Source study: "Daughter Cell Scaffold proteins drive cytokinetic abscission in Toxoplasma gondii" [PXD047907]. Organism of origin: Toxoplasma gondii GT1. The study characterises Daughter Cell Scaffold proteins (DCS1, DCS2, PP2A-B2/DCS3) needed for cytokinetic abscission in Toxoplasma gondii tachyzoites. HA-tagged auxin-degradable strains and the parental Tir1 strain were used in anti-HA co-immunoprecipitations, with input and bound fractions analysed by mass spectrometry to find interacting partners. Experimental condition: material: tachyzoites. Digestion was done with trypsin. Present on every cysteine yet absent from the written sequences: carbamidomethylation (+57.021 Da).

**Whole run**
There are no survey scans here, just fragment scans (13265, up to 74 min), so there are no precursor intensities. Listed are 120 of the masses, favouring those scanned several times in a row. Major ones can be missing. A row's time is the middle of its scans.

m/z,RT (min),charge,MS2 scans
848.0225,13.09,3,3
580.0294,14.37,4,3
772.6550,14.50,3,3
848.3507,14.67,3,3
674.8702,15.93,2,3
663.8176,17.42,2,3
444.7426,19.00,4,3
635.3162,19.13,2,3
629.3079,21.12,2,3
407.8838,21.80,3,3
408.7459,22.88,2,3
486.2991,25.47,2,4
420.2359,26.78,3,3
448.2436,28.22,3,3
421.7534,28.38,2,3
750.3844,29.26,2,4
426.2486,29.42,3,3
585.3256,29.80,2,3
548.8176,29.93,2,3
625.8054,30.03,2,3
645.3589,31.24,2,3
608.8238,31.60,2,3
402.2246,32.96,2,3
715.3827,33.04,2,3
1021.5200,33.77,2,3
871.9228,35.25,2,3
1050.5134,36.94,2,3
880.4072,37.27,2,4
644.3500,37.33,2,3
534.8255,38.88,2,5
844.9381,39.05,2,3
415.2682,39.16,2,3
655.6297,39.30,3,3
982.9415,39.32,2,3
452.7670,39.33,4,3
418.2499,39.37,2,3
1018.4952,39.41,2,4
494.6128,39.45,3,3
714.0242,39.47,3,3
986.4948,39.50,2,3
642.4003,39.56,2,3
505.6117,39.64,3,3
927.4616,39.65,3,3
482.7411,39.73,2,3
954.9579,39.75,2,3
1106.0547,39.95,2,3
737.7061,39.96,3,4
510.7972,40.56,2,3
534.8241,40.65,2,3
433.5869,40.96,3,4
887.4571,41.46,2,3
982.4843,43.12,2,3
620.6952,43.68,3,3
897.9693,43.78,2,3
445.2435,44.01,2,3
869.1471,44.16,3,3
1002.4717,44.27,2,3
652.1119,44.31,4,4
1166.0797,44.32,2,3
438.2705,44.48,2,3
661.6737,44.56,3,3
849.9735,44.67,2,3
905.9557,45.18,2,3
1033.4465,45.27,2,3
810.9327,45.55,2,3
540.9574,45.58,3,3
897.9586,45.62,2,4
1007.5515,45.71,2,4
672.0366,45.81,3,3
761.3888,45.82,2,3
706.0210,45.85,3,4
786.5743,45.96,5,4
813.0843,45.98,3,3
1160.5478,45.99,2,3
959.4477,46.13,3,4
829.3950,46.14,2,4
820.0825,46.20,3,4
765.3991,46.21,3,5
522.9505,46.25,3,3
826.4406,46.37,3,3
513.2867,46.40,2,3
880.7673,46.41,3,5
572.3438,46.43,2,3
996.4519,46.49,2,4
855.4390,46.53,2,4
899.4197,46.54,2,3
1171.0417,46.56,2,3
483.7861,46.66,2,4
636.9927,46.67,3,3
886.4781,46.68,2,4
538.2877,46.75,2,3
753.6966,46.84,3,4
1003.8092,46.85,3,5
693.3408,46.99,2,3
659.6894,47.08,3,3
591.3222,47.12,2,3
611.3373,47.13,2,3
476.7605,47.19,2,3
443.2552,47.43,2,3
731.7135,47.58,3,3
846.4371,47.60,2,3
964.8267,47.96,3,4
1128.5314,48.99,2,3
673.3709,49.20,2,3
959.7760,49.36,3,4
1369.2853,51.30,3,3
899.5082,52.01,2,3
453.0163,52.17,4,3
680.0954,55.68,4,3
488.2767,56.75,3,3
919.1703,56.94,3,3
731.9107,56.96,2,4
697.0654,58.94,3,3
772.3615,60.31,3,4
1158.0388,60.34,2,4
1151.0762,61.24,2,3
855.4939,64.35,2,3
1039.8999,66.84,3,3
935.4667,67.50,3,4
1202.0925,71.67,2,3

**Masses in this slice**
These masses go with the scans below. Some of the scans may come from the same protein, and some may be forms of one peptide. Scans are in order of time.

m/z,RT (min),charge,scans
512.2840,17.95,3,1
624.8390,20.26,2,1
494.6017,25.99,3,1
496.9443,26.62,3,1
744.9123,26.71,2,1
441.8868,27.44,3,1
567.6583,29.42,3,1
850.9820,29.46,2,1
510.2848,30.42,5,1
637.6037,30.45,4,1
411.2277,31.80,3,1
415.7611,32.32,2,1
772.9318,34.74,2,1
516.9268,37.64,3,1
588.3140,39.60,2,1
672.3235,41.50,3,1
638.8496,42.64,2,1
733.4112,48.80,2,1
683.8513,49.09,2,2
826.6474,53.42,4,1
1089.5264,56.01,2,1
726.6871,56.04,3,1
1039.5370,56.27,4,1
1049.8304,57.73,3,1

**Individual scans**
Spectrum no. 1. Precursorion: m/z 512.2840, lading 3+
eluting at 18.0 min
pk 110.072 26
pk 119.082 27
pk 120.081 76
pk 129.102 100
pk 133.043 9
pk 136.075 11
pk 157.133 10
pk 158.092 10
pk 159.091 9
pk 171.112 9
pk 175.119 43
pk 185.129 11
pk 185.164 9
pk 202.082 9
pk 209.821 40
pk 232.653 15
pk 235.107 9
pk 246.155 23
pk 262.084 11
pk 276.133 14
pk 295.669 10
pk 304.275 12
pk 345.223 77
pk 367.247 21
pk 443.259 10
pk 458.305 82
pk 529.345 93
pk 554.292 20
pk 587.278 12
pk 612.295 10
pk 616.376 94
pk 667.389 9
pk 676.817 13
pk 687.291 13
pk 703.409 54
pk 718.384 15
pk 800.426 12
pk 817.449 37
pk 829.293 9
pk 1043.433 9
Possible peptides: {"KKADFQNSSAIVAR": "99%"}
Fragment matches:
120.081 imm F
129.102 b2 2+
157.133 int. AI-CO
158.092 y1-NH3
171.112 int. VA
175.119 y1
185.129 int. AI
202.082 int. NS
246.155 y2
276.133 int. FQ
295.669 b5 2+
345.223 y3
443.259 b4
458.305 y4
529.345 y5
616.376 y6
703.409 y7
718.384 b6
800.426 y8-NH3
817.449 y8

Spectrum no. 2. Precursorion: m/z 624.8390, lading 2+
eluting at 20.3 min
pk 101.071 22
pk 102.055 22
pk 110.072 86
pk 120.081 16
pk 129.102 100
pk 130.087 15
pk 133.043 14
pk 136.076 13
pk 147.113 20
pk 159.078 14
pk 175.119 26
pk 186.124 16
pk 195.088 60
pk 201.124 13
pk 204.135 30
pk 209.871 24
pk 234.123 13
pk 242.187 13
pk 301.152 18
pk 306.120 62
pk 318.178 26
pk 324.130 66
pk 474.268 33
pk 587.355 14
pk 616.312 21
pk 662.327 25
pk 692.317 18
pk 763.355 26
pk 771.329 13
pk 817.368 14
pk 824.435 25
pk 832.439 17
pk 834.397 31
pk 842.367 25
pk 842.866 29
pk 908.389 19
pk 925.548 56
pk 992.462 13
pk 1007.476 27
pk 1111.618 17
Possible peptides: {"HGEPVAAIGVNGK": "99%"}
Fragment matches:
102.055 imm E
110.072 imm H
129.102 y1-H2O
130.087 y1-NH3
147.113 y1
186.124 y2-H2O
195.088 b2
204.135 y2
301.152 y3-NH3
306.120 b3-H2O
318.178 y3
324.130 b3
474.268 y5
587.355 y6
662.327 b7
832.439 b9
925.548 y10
1111.618 y12

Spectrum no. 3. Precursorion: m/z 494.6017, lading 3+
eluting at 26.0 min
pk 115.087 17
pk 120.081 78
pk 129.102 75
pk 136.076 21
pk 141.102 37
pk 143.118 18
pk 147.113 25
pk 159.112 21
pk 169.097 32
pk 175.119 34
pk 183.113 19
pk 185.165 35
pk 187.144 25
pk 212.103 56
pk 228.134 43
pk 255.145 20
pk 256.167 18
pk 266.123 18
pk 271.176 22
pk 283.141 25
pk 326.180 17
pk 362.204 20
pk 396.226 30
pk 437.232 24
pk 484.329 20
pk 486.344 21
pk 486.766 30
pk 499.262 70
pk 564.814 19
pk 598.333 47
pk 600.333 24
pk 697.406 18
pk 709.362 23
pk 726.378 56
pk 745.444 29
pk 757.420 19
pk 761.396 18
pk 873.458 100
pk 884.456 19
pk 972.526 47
Possible peptides: {"GGPAAGVVFQVHQSK": "99%"}
Fragment matches:
120.081 imm F
129.102 y1-H2O
141.102 int. PA-CO
147.113 y1
169.097 int. PA
212.103 b3
228.134 int. QV
255.145 a4
256.167 int. GVV
266.123 int. HQ
283.141 b4
362.204 y3
396.226 int. PAAGV
437.232 y7 2+
486.766 y8 2+
499.262 y4
564.814 y10 2+
598.333 y5
600.333 y11 2+
709.362 y6-NH3
873.458 y7
884.456 b10
972.526 y8

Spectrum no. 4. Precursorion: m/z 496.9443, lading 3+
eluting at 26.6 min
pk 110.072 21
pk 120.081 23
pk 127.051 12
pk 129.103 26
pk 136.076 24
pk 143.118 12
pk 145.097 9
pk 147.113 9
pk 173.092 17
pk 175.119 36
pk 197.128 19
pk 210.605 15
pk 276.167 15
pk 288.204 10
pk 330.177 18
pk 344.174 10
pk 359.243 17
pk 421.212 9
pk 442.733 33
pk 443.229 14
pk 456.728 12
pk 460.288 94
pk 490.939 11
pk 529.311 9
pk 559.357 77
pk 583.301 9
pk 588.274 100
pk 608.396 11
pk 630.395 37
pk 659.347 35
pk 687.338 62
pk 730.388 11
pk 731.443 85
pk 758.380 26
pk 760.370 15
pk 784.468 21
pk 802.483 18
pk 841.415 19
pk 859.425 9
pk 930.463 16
Possible peptides: {"TRESNVATAVTALR": "99%"}
Fragment matches:
145.097 int. AT-CO
173.092 int. AT
175.119 y1
288.204 y2
344.174 b6 2+
359.243 y3
421.212 b8-H2O 2+
456.728 b9-H2O 2+
460.288 y4
490.939 precursor-H2O 3+
559.357 y5
588.274 b5
630.395 y6
659.347 a6
687.338 b6
730.388 a7
731.443 y7
758.380 b7
784.468 y8-H2O
802.483 y8
841.415 b8-H2O
859.425 b8
930.463 b9

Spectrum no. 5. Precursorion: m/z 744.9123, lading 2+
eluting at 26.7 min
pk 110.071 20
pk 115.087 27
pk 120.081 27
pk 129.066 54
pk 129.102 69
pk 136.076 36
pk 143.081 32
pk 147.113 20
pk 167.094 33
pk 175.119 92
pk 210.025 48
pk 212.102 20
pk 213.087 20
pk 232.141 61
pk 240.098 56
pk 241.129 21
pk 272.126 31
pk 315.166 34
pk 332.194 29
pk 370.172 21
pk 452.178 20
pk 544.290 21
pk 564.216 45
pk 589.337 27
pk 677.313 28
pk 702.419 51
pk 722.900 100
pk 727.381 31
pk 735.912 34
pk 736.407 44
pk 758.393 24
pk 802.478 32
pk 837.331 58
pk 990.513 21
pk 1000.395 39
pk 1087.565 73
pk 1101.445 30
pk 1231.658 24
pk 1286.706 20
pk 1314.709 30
Same neutral mass as scan 4, in a different charge state and at about the same time. Shared peaks include scan 4's b7, y1 and y8.
Possible peptides: {"TRESNVATAVTALR": "90%"}
Fragment matches:
175.119 y1
241.129 b2-NH3
370.172 b3-NH3
735.912 precursor-H2O 2+
736.407 precursor-NH3 2+
758.393 b7
802.478 y8
1231.658 y12
1286.706 a13
1314.709 b13

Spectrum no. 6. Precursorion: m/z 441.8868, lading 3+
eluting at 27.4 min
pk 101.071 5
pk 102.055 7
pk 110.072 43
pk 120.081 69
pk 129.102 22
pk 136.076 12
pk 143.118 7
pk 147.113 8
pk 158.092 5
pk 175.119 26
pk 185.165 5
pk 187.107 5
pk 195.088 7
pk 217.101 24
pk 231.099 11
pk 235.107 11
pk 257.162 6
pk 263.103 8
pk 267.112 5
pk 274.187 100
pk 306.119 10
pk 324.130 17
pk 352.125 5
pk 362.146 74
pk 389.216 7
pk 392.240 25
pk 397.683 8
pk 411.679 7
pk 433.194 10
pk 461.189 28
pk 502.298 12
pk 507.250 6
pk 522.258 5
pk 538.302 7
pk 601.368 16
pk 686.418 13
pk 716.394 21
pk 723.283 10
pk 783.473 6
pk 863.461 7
Possible peptides: {"HGEHFDVLDVR": "99%"}
Fragment matches:
102.055 imm E
110.072 imm H
120.081 imm F
158.092 y1-NH3
175.119 y1
195.088 b2
231.099 b4 2+
235.107 int. FD-CO
257.162 y2-NH3
263.103 int. FD
274.187 y2
306.119 b3-H2O
324.130 b3
362.146 b6 2+
389.216 y3
411.679 b7 2+
433.194 a4
461.189 b4
502.298 y4
601.368 y5
716.394 y6
723.283 b6
863.461 y7

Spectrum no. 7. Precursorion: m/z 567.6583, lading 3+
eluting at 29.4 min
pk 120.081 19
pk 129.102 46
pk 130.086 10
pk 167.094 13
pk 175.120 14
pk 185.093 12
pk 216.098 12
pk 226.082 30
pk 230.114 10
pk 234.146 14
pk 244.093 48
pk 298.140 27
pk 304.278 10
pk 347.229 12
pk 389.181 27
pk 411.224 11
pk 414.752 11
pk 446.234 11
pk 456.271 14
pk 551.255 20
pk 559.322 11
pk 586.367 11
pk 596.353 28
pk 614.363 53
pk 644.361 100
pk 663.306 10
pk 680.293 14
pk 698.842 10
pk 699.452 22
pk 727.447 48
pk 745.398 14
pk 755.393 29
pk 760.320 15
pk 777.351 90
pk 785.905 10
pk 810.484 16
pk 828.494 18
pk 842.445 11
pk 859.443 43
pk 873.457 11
Possible peptides: {"RVALSSLTTQPAEISK": "90%"}
Fragment matches:
120.081 b2-NH3 2+
129.102 y1-H2O
130.086 y1-NH3
230.114 int. TQ
234.146 y2
298.140 int. PAE
347.229 y3
411.224 int. PAEI
414.752 b8 2+
456.271 b9-H2O 2+
586.367 a6
596.353 b6-H2O
614.363 b6
644.361 y6
699.452 a7
727.447 b7
755.393 y7-NH3
810.484 b8-H2O
828.494 b8

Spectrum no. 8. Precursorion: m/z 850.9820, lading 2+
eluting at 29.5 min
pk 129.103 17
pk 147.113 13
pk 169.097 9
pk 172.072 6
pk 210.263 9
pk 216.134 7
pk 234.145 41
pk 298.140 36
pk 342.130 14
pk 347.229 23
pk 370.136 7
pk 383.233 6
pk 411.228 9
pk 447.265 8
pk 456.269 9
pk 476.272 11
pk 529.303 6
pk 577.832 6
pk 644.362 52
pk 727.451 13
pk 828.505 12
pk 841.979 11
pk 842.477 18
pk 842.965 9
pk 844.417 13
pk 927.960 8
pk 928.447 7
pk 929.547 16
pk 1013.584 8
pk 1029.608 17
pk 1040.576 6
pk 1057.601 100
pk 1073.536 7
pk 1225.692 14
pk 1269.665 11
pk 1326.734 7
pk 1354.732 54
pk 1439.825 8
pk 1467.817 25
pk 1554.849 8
Same neutral mass as scan 7, in a different charge state and at about the same time. Recurring here: that scan's b7, y2, y3 and y6.
Possible peptides: {"RVALSSLTTQPAEISK": "99%"}
Fragment matches:
129.103 y1-H2O
147.113 y1
169.097 int. PA
216.134 y2-H2O
234.145 y2
298.140 int. PAE
347.229 y3
456.269 b9-H2O 2+
476.272 y4
529.303 b10 2+
577.832 b11 2+
644.362 y6
727.451 b7
841.979 precursor-H2O 2+
842.477 precursor-H2O 2+ M+1
929.547 b9
1029.608 a10
1040.576 b10-NH3
1057.601 b10
1225.692 b12
1326.734 a13
1354.732 b13
1439.825 a14
1467.817 b14
1554.849 b15

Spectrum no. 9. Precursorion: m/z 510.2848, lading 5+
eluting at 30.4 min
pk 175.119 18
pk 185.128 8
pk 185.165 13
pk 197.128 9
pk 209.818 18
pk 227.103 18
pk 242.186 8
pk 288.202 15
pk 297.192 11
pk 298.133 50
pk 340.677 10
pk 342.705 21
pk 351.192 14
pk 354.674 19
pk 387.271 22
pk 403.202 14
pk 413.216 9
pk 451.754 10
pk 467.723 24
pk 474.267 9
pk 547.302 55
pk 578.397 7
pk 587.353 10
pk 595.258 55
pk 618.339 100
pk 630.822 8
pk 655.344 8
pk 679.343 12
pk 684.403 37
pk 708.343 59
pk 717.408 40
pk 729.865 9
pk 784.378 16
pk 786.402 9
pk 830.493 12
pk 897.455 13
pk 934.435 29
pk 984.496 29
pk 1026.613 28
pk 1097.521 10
Possible peptides: {"RGHEDLPEYKPAKPVLVACVLR": "99%"}
Fragment matches:
175.119 y1
197.128 int. PV
227.103 int. PE
288.202 y2
297.192 int. KPA
298.133 b5 2+
351.192 b3
354.674 b6 2+
387.271 y3
403.202 b7 2+
467.723 b8 2+
547.302 y4
595.258 b5
618.339 y5
708.343 b6
717.408 y6
830.493 y7
934.435 b8
1026.613 y9

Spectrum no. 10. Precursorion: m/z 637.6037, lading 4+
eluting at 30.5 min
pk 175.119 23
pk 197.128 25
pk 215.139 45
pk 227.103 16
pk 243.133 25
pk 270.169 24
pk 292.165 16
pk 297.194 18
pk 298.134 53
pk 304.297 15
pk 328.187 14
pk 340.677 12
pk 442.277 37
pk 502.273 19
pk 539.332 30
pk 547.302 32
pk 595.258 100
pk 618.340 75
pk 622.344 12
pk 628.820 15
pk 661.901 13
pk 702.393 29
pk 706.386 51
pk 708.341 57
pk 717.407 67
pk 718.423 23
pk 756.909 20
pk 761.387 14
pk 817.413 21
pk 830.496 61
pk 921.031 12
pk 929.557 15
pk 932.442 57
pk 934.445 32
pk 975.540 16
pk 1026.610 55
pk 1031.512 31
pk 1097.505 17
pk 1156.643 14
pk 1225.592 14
The same neutral mass as scan 9, at another charge and at about the same time. Recurring here: scan 9's b6, b8, y1, y4, y5, y6, y7 and y9.
Possible peptides: {"RGHEDLPEYKPAKPVLVACVLR": "99%"}
Fragment matches:
175.119 y1
197.128 int. PV
227.103 int. PE
292.165 int. YK
297.194 int. KPA
298.134 b5 2+
547.302 y4
595.258 b5
618.340 y5
661.901 y12 2+
708.341 b6
717.407 y6
761.387 b13 2+
830.496 y7
929.557 y8
934.445 b8
1026.610 y9
1097.505 b9
1225.592 b10

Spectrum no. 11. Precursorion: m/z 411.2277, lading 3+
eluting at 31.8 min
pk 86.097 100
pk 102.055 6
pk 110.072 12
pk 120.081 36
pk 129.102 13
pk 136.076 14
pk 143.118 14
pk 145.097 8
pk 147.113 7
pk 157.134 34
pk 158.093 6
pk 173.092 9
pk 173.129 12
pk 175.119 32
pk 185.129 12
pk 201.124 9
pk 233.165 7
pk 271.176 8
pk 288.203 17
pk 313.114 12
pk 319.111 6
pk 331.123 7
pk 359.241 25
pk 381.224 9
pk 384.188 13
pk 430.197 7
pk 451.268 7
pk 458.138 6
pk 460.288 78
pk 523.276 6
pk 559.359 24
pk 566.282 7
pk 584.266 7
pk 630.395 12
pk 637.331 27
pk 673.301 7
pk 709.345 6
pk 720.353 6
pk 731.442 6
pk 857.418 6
Relative to scan 4, the neutral mass is about 257.15 Da lighter. Shared peaks include that scan's y1, y2, y3, y4, y5, y6 and y7. Shifted by that mass: scan 4's b5 to 331.123 (b3 here), b6 to 430.197 (b4 here).
Possible peptides: {"ESNVATAVTALR": "99%"}
Fragment matches:
86.097 imm L/I
102.055 a1
145.097 int. AT-CO
157.134 int. AL-CO
158.093 y1-NH3
173.092 int. AT
173.129 int. VT-CO
175.119 y1
185.129 int. AL
201.124 int. VT
271.176 y2-NH3
288.203 y2
313.114 b3-H2O
331.123 b3
359.241 y3
430.197 b4
460.288 y4
559.359 y5
584.266 b6-H2O
630.395 y6
731.442 y7

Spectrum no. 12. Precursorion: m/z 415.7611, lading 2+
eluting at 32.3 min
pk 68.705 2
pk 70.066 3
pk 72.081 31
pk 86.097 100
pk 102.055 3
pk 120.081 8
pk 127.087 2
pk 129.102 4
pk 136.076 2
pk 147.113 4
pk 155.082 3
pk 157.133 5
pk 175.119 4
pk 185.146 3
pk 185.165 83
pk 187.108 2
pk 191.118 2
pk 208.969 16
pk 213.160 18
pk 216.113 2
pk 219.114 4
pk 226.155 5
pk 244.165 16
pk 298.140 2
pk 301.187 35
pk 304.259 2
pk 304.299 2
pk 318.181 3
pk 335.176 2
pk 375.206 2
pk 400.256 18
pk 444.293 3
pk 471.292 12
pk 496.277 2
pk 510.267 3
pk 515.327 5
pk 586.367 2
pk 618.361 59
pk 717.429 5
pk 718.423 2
Possible peptides: {"LVFAVGPK": "99%"}
Fragment matches:
70.066 imm P
72.081 imm V
86.097 imm L/I
120.081 imm F
127.087 int. GP-CO
129.102 y1-H2O
147.113 y1
155.082 int. GP
185.165 a2
191.118 int. FA-CO
213.160 b2
219.114 int. FA
226.155 y2-H2O
244.165 y2
301.187 y3
318.181 int. VFA
375.206 int. FAVG
400.256 y4
471.292 y5
618.361 y6
717.429 y7

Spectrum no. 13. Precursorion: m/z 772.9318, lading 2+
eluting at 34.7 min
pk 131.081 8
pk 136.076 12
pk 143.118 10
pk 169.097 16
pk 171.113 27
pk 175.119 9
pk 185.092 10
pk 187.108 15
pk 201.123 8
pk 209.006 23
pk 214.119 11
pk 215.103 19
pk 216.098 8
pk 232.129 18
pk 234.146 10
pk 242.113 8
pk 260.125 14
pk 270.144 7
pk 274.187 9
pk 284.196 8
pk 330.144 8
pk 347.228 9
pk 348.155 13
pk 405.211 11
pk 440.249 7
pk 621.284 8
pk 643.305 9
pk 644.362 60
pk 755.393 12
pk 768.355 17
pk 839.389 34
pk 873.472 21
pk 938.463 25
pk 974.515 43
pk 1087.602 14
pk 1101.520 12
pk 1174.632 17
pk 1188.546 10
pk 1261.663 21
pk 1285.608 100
Against scan 8, this peptide measures about 156.10 Da lighter. Recurring here: scan 8's y2, y3 and y6.
Possible peptides: {"VALSSLTTQPAEISK": "99%"}
Fragment matches:
143.118 a2
171.113 b2
234.146 y2
284.196 b3
347.228 y3
440.249 b5-H2O
644.362 y6
755.393 y7-NH3
873.472 y8
974.515 y9
1087.602 y10
1174.632 y11
1261.663 y12

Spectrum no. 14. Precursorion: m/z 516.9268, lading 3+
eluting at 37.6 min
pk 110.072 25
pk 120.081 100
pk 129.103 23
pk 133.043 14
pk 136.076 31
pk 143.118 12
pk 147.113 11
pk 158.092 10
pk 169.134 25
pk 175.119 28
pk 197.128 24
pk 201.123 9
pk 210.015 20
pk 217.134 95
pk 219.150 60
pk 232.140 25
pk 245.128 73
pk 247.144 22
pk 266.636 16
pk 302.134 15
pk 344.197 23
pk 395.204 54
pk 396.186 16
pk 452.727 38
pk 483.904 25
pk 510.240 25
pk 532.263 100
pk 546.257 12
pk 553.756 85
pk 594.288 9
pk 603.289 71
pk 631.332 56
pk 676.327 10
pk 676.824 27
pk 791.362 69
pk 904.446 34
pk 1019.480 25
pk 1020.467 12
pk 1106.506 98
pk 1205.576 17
Possible peptides: {"VPFVSDLCVHYGR": "99%"}
Fragment matches:
110.072 imm H
120.081 imm F
133.043 imm C(cam)
136.076 imm Y
158.092 y1-NH3
169.134 a2
175.119 y1
197.128 b2
217.134 int. PF-CO
219.150 int. FV-CO
232.140 y2
245.128 int. PF
247.144 int. FV
266.636 y4 2+
302.134 int. VSD
344.197 b3
395.204 y3
396.186 y6 2+
452.727 y7 2+
483.904 y12 3+
510.240 y8 2+
532.263 y4
546.257 int. PFVSD
553.756 y9 2+
594.288 y10-H2O 2+
603.289 y10 2+
631.332 y5
676.824 y11 2+
791.362 y6
904.446 y7
1019.480 y8
1106.506 y9
1205.576 y10

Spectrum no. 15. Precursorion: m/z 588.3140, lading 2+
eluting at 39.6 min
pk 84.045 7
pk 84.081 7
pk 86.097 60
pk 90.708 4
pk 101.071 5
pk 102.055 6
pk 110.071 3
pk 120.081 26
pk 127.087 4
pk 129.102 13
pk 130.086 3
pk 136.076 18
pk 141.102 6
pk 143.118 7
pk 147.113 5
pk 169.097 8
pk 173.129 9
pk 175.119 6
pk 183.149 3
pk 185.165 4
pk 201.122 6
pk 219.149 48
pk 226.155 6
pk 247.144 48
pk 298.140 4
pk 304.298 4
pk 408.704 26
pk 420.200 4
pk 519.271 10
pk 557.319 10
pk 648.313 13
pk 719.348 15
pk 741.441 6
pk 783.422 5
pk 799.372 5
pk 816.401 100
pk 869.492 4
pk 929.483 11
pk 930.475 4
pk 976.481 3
Possible peptides: {"FVIPAEVMNR": "99%"}
Fragment matches:
84.045 imm E-H2O
86.097 imm L/I
102.055 imm E
120.081 imm F
141.102 int. PA-CO
169.097 int. PA
175.119 y1
219.149 a2
247.144 b2
298.140 int. PAE
408.704 y7 2+
420.200 y3
519.271 y4
648.313 y5
719.348 y6
799.372 y7-NH3
816.401 y7
929.483 y8

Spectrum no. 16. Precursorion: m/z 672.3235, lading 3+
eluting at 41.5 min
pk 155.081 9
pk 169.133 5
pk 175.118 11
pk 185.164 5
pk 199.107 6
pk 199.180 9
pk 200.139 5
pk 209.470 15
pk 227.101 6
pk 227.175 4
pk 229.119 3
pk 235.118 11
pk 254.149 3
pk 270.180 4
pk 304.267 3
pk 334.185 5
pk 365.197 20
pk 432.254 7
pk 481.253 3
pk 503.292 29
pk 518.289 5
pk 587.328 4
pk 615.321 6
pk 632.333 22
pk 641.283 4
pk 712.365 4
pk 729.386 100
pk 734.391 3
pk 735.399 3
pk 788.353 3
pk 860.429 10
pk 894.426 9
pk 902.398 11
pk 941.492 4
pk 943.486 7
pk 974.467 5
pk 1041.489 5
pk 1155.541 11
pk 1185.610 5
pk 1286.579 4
Possible peptides: {"GPVPHVFCFNMPEASAVR": "99%"}
Fragment matches:
155.081 b2
175.118 y1
199.107 int. PE-CO
227.101 int. PE
235.118 int. PH
254.149 b3
334.185 int. VPH
365.197 y7 2+
432.254 y4
481.253 int. PHVF
503.292 y5
587.328 b6
632.333 y6
641.283 y11 2+
712.365 y7-NH3
729.386 y7
734.391 b7
788.353 int. PHVFCF
860.429 y8
894.426 b8
974.467 y9
1041.489 b9
1155.541 b10
1286.579 b11

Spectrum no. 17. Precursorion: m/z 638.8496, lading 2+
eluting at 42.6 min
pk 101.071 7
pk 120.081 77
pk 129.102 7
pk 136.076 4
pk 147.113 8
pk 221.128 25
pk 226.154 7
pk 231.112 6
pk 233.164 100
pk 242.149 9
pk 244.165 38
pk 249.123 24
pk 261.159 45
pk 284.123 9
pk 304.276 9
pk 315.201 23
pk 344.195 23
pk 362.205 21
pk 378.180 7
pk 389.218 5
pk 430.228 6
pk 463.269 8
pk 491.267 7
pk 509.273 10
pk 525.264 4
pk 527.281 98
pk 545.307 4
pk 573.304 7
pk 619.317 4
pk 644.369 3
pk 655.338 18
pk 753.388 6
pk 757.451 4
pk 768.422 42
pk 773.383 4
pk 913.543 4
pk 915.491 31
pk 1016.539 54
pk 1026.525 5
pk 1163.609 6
Possible peptides: {"LFTFLQPDAPK": "99%"}
Fragment matches:
101.071 imm Q
120.081 imm F
129.102 y1-H2O
147.113 y1
221.128 int. FT-CO
226.154 y2-H2O
231.112 int. FT-H2O
233.164 a2
242.149 int. LQ
244.165 y2
249.123 int. FT
261.159 b2
284.123 int. PDA
315.201 y3
344.195 b3-H2O
362.205 b3
389.218 int. FLQ
430.228 y4
491.267 b4-H2O
509.273 b4
527.281 y5
573.304 y10-H2O 2+
655.338 y6
768.422 y7
915.491 y8
1016.539 y9
1163.609 y10

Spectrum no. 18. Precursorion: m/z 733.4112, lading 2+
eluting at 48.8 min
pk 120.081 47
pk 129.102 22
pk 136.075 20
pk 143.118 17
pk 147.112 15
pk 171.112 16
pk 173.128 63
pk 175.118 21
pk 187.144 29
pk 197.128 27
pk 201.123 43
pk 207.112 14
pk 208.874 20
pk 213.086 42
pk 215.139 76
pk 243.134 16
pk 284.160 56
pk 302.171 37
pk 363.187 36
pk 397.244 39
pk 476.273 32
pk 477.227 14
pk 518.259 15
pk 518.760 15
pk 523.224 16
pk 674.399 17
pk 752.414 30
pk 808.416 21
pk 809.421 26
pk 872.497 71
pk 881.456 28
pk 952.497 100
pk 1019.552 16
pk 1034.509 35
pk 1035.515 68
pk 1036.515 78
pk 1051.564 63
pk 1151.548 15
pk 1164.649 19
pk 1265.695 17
Possible peptides: {"SLTLVAEYIISEK": "99%"}
Fragment matches:
129.102 y1-H2O
136.075 imm Y
143.118 int. VA-CO
147.112 y1
171.112 int. VA
173.128 a2
187.144 int. LT-CO
197.128 int. LT-H2O
201.123 b2
215.139 int. LT
284.160 b3-H2O
302.171 b3
363.187 y3
397.244 b4-H2O
476.273 y4
752.414 y6
881.456 y7
952.497 y8
1051.564 y9
1164.649 y10
1265.695 y11

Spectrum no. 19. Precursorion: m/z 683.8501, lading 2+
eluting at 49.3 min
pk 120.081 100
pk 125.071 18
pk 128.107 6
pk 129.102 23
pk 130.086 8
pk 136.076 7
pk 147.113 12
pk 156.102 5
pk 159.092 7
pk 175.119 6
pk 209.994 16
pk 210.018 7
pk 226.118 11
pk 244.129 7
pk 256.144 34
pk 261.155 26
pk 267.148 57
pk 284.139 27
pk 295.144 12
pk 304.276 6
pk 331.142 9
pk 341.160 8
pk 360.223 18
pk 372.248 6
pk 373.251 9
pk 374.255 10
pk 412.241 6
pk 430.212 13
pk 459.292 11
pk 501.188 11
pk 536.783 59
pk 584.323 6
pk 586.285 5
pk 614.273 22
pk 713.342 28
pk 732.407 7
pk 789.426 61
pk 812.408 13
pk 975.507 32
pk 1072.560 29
Possible peptides: {"FFPWGCLVVNK": "99%"}
Fragment matches:
120.081 imm F
129.102 y1-H2O
130.086 y1-NH3
147.113 y1
159.092 imm W
244.129 y2-NH3
256.144 int. PW-CO
261.155 y2
267.148 a2
284.139 int. PW
295.144 b2
331.142 int. GCL
341.160 int. PWG
360.223 y3
430.212 int. GCLV
459.292 y4
501.188 int. PWGC
536.783 y9 2+
614.273 int. PWGCL
713.342 int. PWGCLV
732.407 y6
789.426 y7
975.507 y8
1072.560 y9

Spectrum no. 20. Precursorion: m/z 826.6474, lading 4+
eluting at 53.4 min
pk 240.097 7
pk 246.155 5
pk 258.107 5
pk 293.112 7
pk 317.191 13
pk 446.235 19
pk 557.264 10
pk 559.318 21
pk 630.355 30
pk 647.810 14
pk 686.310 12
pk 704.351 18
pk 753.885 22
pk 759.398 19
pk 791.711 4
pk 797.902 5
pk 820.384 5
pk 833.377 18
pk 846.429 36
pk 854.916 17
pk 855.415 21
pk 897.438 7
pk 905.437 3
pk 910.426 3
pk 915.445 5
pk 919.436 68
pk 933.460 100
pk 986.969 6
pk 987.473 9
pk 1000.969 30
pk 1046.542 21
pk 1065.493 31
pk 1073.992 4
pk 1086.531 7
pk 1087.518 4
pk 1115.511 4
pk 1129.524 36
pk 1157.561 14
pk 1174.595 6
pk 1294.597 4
Possible peptides: {"RADVDEFPGVAHLVSDEYEQISSEALEAAR": "99%"}
Fragment matches:
240.097 int. EQ-H2O
246.155 y2
258.107 int. EQ
293.112 int. EY
317.191 y3
446.235 y4
557.264 b5
559.318 y5
630.355 y6
647.810 b12 2+
686.310 b6
704.351 b13 2+
753.885 b14 2+
759.398 y7
833.377 b7
846.429 y8
854.916 b16 2+
855.415 b16 2+ M+1
910.426 b17-H2O 2+
915.445 y9-H2O
919.436 b17 2+
933.460 y9
1000.969 b18 2+
1046.542 y10
1065.493 b19 2+
1129.524 b20 2+
1157.561 b11
1174.595 y11

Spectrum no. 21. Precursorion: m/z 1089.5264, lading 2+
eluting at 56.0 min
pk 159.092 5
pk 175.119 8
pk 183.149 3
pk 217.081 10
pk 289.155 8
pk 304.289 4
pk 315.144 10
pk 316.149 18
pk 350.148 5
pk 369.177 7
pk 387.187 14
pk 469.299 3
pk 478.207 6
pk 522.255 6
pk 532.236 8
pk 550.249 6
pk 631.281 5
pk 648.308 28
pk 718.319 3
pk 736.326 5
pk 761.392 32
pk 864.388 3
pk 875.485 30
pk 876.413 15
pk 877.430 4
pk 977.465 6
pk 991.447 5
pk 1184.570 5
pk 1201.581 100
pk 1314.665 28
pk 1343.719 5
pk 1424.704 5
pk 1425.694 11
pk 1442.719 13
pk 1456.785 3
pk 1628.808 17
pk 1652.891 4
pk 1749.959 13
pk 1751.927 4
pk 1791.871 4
Possible peptides: {"SEVAYWQLPLDDLPFNDR": "99%"}
Fragment matches:
159.092 imm W
175.119 y1
217.081 b2
315.144 int. WQ
316.149 b3
350.148 int. YW
369.177 b4-H2O
387.187 b4
478.207 int. YWQ
522.255 a5
532.236 b5-H2O
550.249 b5
631.281 y5-NH3
648.308 y5
718.319 b6-H2O
736.326 b6
761.392 y6
864.388 b7
876.413 y7
977.465 b8
991.447 y8
1201.581 y10
1314.665 y11
1424.704 y12-H2O
1425.694 y12-NH3
1442.719 y12
1628.808 y13
1791.871 y14

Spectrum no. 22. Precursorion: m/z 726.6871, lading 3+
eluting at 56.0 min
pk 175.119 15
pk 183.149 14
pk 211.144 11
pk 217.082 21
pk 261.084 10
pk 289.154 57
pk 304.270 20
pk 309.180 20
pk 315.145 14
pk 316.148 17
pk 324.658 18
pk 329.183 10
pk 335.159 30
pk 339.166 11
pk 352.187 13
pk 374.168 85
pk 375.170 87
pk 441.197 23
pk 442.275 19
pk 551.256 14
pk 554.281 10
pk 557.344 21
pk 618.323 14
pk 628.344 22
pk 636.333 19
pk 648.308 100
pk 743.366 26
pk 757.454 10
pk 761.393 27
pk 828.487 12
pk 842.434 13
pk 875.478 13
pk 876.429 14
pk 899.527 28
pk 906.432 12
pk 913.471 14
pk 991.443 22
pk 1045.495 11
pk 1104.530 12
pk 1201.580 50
The same neutral mass as scan 21, in a different charge state and at about the same time. Recurring here: that scan's b2, b3, y1, y5, y6, y8 and y10.
Possible peptides: {"SEVAYWQLPLDDLPFNDR": "99%"}
Fragment matches:
175.119 y1
217.082 b2
316.148 b3
324.658 y5 2+
441.197 int. PLDD
551.256 y4
554.281 int. PLDDL
648.308 y5
761.393 y6
991.443 y8
1104.530 y9
1201.580 y10

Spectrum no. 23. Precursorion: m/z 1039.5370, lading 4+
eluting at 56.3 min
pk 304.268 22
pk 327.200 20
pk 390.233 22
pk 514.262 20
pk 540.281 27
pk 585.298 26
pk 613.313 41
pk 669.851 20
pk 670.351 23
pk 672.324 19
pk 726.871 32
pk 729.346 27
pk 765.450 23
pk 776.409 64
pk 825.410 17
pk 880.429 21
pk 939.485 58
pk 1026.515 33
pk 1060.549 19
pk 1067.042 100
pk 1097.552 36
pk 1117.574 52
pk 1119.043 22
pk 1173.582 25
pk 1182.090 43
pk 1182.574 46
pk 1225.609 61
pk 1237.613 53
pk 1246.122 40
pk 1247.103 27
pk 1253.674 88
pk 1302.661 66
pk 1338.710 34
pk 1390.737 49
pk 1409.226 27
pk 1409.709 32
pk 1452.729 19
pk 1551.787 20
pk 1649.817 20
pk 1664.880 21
Possible peptides: {"VREEASGPLSAQINVIQETPSWLCVHPYLDYVLSGVK": "99%"}
Fragment matches:
327.200 int. INV
390.233 y4
514.262 b4
540.281 b11-H2O 2+
585.298 b5
613.313 b12 2+
669.851 b13 2+
670.351 b13 2+ M+1
672.324 b6
726.871 b14 2+
729.346 b7
765.450 y7
776.409 b15 2+
825.410 y14 2+
939.485 b9
1026.515 b10
1060.549 b20 2+
1067.042 y18 2+
1097.552 b11
1117.574 y19 2+
1173.582 y20-NH3 2+
1182.090 y20 2+
1225.609 b12
1237.613 y21-NH3 2+
1246.122 y21 2+
1253.674 y11
1302.661 y22 2+
1338.710 b13
1390.737 y12
1409.226 y24 2+
1452.729 b14
1551.787 b15
1649.817 y14
1664.880 b16

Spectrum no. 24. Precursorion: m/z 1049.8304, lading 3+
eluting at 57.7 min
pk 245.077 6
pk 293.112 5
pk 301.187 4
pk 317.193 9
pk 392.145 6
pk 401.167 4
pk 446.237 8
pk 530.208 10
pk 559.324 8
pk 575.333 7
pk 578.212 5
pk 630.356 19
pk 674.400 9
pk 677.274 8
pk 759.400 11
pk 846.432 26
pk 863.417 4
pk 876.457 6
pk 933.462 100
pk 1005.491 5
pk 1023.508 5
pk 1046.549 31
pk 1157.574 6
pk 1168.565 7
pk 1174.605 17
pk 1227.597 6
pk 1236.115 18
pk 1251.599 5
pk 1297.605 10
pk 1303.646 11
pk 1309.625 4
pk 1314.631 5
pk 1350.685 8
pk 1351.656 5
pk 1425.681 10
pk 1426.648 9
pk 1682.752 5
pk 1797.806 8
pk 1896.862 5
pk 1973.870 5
Compared with scan 20, this peptide measures about 156.09 Da lighter. Shared peaks include that scan's y4, y5, y6, y7, y8, y9, y10 and y11. Moved by the same mass: scan 20's b5 to 401.167 (b4 here), b6 to 530.208 (b5 here), b7 to 677.274 (b6 here).
Possible peptides: {"ADVDEFPGVAHLVSDEYEQISSEALEAAR": "99%"}
Fragment matches:
245.077 int. DE
293.112 int. EY
317.193 y3
392.145 int. DEF
401.167 b4
446.237 y4
530.208 b5
559.324 y5
575.333 int. PGVAHL
630.356 y6
677.274 b6
759.400 y7
846.432 y8
933.462 y9
1005.491 y18 2+
1046.549 y10
1157.574 y11-NH3
1174.605 y11
1227.597 y23-NH3 2+
1236.115 y23 2+
1251.599 b12
1303.646 y12
1309.625 y24 2+
1350.685 b13
1797.806 y16
1896.862 y17
1973.870 b18

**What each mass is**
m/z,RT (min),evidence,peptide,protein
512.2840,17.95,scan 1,KKADFQNSSAIVAR,Uncharacterized protein (S7UKF9)
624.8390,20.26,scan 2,HGEPVAAIGVNGK,Uncharacterized protein (S7UKF9)
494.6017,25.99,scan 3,GGPAAGVVFQVHQSK,Uncharacterized protein (S7UKF9)
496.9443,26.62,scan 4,TRESNVATAVTALR,Ribosomal protein RPL10 (A0A125YSQ3)
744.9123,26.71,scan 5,TRESNVATAVTALR,Ribosomal protein RPL10 (A0A125YSQ3)
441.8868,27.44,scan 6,HGEHFDVLDVR,Uncharacterized protein (S7UKF9)
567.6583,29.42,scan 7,RVALSSLTTQPAEISK,Uncharacterized protein (S7UKF9)
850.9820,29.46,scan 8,RVALSSLTTQPAEISK,Uncharacterized protein (S7UKF9)
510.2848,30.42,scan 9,RGHEDLPEYKPAKPVLVACVLR,Uncharacterized protein (S7UKF9)
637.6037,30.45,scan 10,RGHEDLPEYKPAKPVLVACVLR,Uncharacterized protein (S7UKF9)
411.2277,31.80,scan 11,ESNVATAVTALR,Ribosomal protein RPL10 (A0A125YSQ3)
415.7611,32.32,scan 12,LVFAVGPK,Uncharacterized protein (S7UKF9)
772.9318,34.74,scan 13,VALSSLTTQPAEISK,Uncharacterized protein (S7UKF9)
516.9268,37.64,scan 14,VPFVSDLCVHYGR,Uncharacterized protein (S7UKF9)
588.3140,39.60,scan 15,FVIPAEVMNR,Uncharacterized protein (S7UKF9)
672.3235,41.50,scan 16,GPVPHVFCFNMPEASAVR,Uncharacterized protein (S7UKF9)
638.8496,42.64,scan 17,LFTFLQPDAPK,Uncharacterized protein (S7UKF9)
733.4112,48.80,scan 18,SLTLVAEYIISEK,Uncharacterized protein (S7UKF9)
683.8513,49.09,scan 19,FFPWGCLVVNK,Uncharacterized protein (S7UKF9)
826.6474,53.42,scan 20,RADVDEFPGVAHLVSDEYEQISSEALEAAR,Ribosomal protein RPL10 (A0A125YSQ3)
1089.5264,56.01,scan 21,SEVAYWQLPLDDLPFNDR,Uncharacterized protein (S7UKF9)
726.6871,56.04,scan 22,SEVAYWQLPLDDLPFNDR,Uncharacterized protein (S7UKF9)
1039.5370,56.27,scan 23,VREEASGPLSAQINVIQETPSWLCVHPYLDYVLSGVK,Uncharacterized protein (S7UKF9)
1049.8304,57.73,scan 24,ADVDEFPGVAHLVSDEYEQISSEALEAAR,Ribosomal protein RPL10 (A0A125YSQ3)

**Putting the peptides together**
- Scans 1, 2, 3, 6, 7, 8, 9, 10, 12, 13, 14, 15, 16, 17, 18, 19, 21, 22 and 23: 16 peptides of Uncharacterized protein (TGGT1_221470, S7UKF9). These scans cover residues 13-37, 108-125, 162-177, 215-222, 228-240, 274-339, 347-360, 376-408, 437-447, 477-489 and 512-524 of its 552 residues.
- Scans 4, 5, 11, 20 and 24: 4 peptides of Ribosomal protein RPL10 (TGGT1_288720, A0A125YSQ3). These scans cover residues 40-69 and 140-153 of its 221 residues.